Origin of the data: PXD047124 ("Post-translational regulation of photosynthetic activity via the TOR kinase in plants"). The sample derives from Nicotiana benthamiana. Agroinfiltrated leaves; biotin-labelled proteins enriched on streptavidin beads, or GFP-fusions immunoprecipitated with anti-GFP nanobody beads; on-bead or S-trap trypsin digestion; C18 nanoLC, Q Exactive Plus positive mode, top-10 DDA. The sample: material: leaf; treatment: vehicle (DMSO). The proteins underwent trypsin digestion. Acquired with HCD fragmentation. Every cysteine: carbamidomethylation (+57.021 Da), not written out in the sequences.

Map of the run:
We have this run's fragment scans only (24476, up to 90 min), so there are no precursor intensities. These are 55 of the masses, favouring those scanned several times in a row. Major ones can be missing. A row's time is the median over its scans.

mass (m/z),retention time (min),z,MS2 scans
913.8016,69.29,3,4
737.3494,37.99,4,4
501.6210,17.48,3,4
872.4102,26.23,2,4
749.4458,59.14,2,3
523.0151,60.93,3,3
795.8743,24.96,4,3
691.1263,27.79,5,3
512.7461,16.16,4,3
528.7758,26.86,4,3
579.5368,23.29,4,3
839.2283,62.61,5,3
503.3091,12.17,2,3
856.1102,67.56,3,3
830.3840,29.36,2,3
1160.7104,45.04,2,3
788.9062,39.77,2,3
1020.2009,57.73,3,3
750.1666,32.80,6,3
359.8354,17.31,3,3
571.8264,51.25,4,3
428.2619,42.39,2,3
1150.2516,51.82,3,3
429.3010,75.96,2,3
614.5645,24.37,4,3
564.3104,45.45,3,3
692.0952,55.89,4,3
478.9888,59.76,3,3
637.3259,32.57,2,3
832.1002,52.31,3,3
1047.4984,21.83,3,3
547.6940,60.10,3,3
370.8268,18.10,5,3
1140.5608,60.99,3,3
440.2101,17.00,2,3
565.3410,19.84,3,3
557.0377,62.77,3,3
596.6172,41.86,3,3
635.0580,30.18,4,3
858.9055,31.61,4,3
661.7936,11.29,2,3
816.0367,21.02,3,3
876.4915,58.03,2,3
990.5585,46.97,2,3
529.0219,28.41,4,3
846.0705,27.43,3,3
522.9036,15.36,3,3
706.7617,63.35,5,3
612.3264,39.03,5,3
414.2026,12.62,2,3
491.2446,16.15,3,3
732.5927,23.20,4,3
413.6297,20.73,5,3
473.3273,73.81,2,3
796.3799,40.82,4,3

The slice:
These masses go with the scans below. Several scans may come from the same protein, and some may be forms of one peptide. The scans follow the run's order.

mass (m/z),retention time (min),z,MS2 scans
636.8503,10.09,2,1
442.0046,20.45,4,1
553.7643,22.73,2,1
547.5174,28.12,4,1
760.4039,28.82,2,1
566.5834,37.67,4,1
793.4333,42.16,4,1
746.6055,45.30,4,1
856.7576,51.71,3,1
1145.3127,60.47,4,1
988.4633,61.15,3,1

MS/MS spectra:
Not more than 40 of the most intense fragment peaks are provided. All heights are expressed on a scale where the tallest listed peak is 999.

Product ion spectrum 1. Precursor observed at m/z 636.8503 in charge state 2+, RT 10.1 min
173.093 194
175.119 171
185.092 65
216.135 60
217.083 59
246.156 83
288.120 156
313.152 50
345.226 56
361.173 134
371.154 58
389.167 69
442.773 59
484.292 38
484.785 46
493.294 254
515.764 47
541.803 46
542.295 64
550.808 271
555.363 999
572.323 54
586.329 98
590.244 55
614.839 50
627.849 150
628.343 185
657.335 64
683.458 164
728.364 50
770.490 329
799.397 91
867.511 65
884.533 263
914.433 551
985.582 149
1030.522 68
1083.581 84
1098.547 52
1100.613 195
Putative peptide: TADTNSKPIVAR (very high, 99%)
Fragment assignments: 555.363: y5 | 770.490: y7 | 550.808: y10^2 | 884.533: y8 | 493.294: y9^2 | 1100.613: y10 | 173.093: b2 | 628.343: p-17^2 | 175.119: y1 | 683.458: y6 | 288.120: b3 | 627.849: p-18^2 | 985.582: y9 | 361.173: a4 | 586.329: y11^2 | 1083.581: y10-17 | 246.156: y2 | 389.167: b4 | 867.511: y8-17 | 542.295: y10-17^2 | 216.135: int(SK) | 442.773: y8^2 | 217.083: int(DT) | 371.154: b4-18 | 345.226: y3 | 590.244: b6 | 484.785: y9-17^2 | 541.803: y10-18^2 | 484.292: y9-18^2

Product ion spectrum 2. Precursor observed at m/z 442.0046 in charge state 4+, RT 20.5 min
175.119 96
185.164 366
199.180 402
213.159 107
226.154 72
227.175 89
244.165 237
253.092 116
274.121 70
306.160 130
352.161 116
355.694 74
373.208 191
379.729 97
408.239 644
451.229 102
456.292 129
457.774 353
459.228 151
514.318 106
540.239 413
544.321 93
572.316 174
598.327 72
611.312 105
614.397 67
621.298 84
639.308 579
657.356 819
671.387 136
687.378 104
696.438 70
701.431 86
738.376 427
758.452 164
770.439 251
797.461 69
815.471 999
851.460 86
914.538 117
Putative peptide: STVHDVVLVGGSTRIPK (very high, 99%)
Fragment assignments: 815.471: y8 | 408.239: y8^2 | 639.308: b6 | 738.376: b7 | 540.239: b5 | 185.164: int(VL-28) | 457.774: y9^2 | 244.165: y2 | 758.452: y7 | 914.538: y9 | 352.161: int(VHD) | 253.092: int(HD) | 213.159: int(VL) | 514.318: y10^2 | 611.312: a6 | 451.229: int(VHDV) | 379.729: y7^2 | 851.460: b8 | 701.431: y6 | 621.298: b6-18 | 226.154: y2-18 | 797.461: y8-18 | 614.397: y5

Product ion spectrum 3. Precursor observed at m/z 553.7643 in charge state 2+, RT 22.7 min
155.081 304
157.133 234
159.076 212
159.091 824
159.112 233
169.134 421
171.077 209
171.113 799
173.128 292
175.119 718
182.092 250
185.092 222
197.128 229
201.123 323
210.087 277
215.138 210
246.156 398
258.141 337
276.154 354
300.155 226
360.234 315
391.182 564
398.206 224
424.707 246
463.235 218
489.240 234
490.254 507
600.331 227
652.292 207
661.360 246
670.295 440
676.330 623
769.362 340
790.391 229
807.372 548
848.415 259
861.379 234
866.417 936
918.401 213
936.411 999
Putative peptide: AVEMWVDEK (very high, 99%)
Fragment assignments: 936.411: y7 | 159.091: W immonium | 171.113: b2 | 676.330: y5 | 391.182: y3 | 807.372: y6 | 490.254: y4 | 276.154: y2 | 300.155: b3 | 918.401: y7-18

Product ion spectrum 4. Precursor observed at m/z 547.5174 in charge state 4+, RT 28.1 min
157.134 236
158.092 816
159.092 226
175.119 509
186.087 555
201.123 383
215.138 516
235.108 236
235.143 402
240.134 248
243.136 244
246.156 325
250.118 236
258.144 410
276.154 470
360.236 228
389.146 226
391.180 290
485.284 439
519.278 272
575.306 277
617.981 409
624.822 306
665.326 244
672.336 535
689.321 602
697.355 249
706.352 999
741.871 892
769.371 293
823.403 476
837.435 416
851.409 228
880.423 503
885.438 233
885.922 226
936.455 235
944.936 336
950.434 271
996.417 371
Putative peptide: NALENYAYNMRNTIKDEK (very high, 99%)
Fragment assignments: 706.352: y11^2 | 741.871: y12^2 | 158.092: a2 | 186.087: b2 | 215.138: int(TI) | 880.423: y14^2 | 823.403: y13^2 | 276.154: y2 | 485.284: int(RNTI) | 258.144: y2-18 | 944.936: y15^2 | 624.822: y10^2 | 391.180: y3 | 519.278: y4 | 697.355: y11-18^2 | 243.136: int(LE) | 235.108: int(YA)

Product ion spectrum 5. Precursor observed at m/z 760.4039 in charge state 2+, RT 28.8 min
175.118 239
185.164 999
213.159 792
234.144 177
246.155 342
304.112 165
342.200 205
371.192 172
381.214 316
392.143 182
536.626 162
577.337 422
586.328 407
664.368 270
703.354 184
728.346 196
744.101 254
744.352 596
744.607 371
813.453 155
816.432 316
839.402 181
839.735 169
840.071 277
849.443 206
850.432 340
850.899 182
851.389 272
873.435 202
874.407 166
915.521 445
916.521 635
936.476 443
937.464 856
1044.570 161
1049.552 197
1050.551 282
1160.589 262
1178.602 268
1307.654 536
Putative peptide: VLEQ(+0.98)LSGQSPVFSK (high, 85%); else VLEQLSGQ(+0.98)SPVFSK (very low, 10%)
Fragment assignments, assuming the first: 185.164: a2 | 213.159: b2 | 1307.654: y12 | 936.476: y9 | 577.337: y5 | 381.214: y3 | 664.368: y6 | 1178.602: y11 | 1160.589: y11-18 | 849.443: y8 | 342.200: b3 | 1049.552: y10 | 839.402: b8-17 | 234.144: y2

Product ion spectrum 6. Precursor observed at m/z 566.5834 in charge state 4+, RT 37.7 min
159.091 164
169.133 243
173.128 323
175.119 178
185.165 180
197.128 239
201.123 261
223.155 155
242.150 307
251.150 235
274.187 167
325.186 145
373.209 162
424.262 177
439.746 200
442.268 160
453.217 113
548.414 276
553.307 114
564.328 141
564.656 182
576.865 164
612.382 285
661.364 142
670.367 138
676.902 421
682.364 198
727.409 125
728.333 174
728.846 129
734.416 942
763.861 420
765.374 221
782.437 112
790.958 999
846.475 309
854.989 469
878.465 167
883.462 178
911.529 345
Putative peptide: AGITVIQIDEAALREGLPLRK (high, 90%)
Fragment assignments: 790.958: y14^2 | 734.416: y13^2 | 854.989: y15^2 | 676.902: y12^2 | 911.529: b9 | 173.128: int(TV-28) | 846.475: y15-17^2 | 242.150: b3 | 612.382: y11^2 | 201.123: int(TV) | 576.865: y10^2 | 442.268: b5 | 325.186: b4-18

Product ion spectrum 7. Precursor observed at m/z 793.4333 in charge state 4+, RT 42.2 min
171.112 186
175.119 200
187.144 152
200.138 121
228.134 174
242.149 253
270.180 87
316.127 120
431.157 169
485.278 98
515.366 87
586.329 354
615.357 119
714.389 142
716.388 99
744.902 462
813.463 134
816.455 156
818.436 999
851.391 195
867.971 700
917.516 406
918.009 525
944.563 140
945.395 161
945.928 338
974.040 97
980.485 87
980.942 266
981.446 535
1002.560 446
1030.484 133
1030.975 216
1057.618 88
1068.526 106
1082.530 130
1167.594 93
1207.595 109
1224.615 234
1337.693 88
Putative peptide: GIALNLENENVGIVVFGSDTAIKEGDLVKR (very high, 99%)
Fragment assignments: 818.436: y15^2 | 867.971: y16^2 | 744.902: y14^2 | 1002.560: y19^2 | 917.516: y17^2 | 242.149: b3 | 1224.615: b12 | 175.119: y1 | 171.112: b2 | 228.134: int(LN) | 816.455: y7 | 200.138: int(LN-28) | 615.357: y11^2 | 1207.595: b12-17 | 1068.526: b10 | 716.388: y13^2 | 974.040: y18^2 | 1167.594: b11 | 1337.693: b13 | 270.180: int(VGI) | 515.366: y4

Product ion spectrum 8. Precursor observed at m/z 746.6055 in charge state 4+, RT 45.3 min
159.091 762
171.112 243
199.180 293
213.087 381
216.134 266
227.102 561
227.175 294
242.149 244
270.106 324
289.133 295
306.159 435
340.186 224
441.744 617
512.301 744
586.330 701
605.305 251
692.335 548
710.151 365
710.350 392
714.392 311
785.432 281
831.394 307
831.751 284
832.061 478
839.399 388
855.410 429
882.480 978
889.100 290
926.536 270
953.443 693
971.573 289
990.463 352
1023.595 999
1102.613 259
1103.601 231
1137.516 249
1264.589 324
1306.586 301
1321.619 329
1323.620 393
Putative peptide: WFDTNYHFIVPELGPDVNFSYASHK (high, 90%)
Fragment assignments: 159.091: W immonium | 953.443: y8 | 692.335: y6 | 306.159: a2 | 1323.620: b10 | 839.399: y7 | 1321.619: y12 | 270.106: int(GPD) | 1264.589: y11 | 1306.586: b10-17 | 605.305: y5 | 1137.516: b19-18^2 | 340.186: int(PEL)

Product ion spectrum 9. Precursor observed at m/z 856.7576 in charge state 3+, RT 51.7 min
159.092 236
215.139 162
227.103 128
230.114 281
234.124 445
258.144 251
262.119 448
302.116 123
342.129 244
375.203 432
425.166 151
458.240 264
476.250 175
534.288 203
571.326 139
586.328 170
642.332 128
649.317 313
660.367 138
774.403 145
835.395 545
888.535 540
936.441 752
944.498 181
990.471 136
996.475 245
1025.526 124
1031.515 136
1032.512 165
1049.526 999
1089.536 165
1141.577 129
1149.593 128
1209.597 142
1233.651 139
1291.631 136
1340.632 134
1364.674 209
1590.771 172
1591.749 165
Putative peptide: NFITLAGFNPEDTVLTWDNTATK (very high, 99%)
Fragment assignments: 1049.526: y9 | 936.441: y8 | 835.395: y7 | 262.119: b2 | 234.124: a2 | 375.203: b3 | 649.317: y6 | 458.240: b4-18 | 342.129: int(PED) | 159.092: W immonium | 1364.674: y12 | 534.288: y5 | 476.250: b4 | 1590.771: y14 | 1032.512: y9-18 iso1 | 215.139: int(IT) | 571.326: b5-18 | 660.367: b6 | 990.471: y18^2 | 1031.515: y9-18 | 227.103: int(PE) | 302.116: int(WD)

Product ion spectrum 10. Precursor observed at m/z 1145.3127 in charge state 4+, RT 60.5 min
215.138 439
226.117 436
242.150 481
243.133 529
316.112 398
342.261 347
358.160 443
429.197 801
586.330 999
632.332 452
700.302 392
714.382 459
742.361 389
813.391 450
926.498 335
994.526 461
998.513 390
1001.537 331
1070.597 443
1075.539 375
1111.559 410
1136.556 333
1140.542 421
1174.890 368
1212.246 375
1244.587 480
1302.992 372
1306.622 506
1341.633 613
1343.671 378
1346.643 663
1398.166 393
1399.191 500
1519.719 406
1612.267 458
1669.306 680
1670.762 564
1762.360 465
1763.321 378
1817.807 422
Putative peptide: IEDAIEAAIQWLDANQLAESDEFEDKMKELESVCNPIIAK at M+2 (high, 85%)
Fragment assignments: 429.197: b4 | 1341.633: y23^2 | 243.133: b2 | 1612.267: y28^2 | 813.391: b8 | 358.160: b3 | 215.138: a2 | 1140.542: p-17^4 | 316.112: int(EDA) | 1398.166: y24^2 | 742.361: b7 | 1174.890: y30^3 | 1001.537: y9

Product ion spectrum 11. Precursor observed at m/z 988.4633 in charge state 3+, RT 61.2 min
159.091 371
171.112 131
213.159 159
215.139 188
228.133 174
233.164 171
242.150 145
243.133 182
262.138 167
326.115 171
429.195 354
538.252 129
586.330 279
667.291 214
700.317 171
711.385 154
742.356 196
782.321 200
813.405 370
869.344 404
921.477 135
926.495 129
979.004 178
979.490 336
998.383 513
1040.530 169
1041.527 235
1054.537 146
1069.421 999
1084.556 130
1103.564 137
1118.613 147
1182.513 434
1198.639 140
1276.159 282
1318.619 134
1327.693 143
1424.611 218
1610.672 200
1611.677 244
Putative peptide: IEDAIEAAIQWLDANQLAESDEFEDK (very high, 99%)
Fragment assignments: 1069.421: y9 | 998.383: y8 | 1182.513: y10 | 869.344: y7 | 159.091: W immonium | 813.405: b8 | 429.195: b4 | 1611.677: y14 iso1 | 1424.611: y12 | 667.291: y5 | 1610.672: y14 | 782.321: y6 | 742.356: b7 | 215.139: a2 | 243.133: b2 | 262.138: y2 | 1054.537: b10 | 242.150: int(IQ) | 538.252: y4 | 926.495: b9

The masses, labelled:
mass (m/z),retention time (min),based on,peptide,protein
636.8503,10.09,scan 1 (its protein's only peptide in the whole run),TADTNSKPIVAR,Histone H1-I-like isoform X1 (A0A1U7YXH1) (rests on one peptide)
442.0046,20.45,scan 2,STVHDVVLVGGSTRIPK,a variant or close relative of HSP70
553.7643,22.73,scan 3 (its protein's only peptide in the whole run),AVEMWVDEK,Pathogenesis-related protein 1B (P07053) (rests on one peptide)
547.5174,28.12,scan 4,NALENYAYNMRNTIKDEK,a variant or close relative of HSP70
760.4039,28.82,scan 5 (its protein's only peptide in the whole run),VLEQ(+0.98)LSGQSPVFSK (site uncertain),60S ribosomal protein L11-1-like (A0A1U7Y5X7) (rests on one peptide)
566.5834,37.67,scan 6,AGITVIQIDEAALREGLPLRK,5-methyltetrahydropteroyltriglutamate--homocysteine S-methyltransferase (A0A1U7YNZ6)
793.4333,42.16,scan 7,GIALNLENENVGIVVFGSDTAIKEGDLVKR,atp1
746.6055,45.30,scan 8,WFDTNYHFIVPELGPDVNFSYASHK,5-methyltetrahydropteroyltriglutamate--homocysteine S-methyltransferase (A0A1U7YNZ6)
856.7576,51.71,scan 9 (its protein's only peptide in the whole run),NFITLAGFNPEDTVLTWDNTATK,Pectinesterase (A0A1S4CI50) (rests on one peptide)
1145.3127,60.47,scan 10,IEDAIEAAIQWLDANQLAESDEFEDKMKELESVCNPIIAK at M+2,a variant or close relative of HSP70
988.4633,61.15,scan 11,IEDAIEAAIQWLDANQLAESDEFEDK,a variant or close relative of HSP70

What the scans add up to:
- Scans 2, 4, 10 and 11: 4 peptides of HSP70 (HSP70, A0A1W5XFS7, Nicotiana benthamiana) or of its close relatives.
- Scans 6 and 8: 2 peptides of 5-methyltetrahydropteroyltriglutamate--homocysteine S-methyltransferase (LOC104249971, A0A1U7YNZ6, Nicotiana sylvestris). These scans cover residues 112-136 and 597-617 of its 765 residues.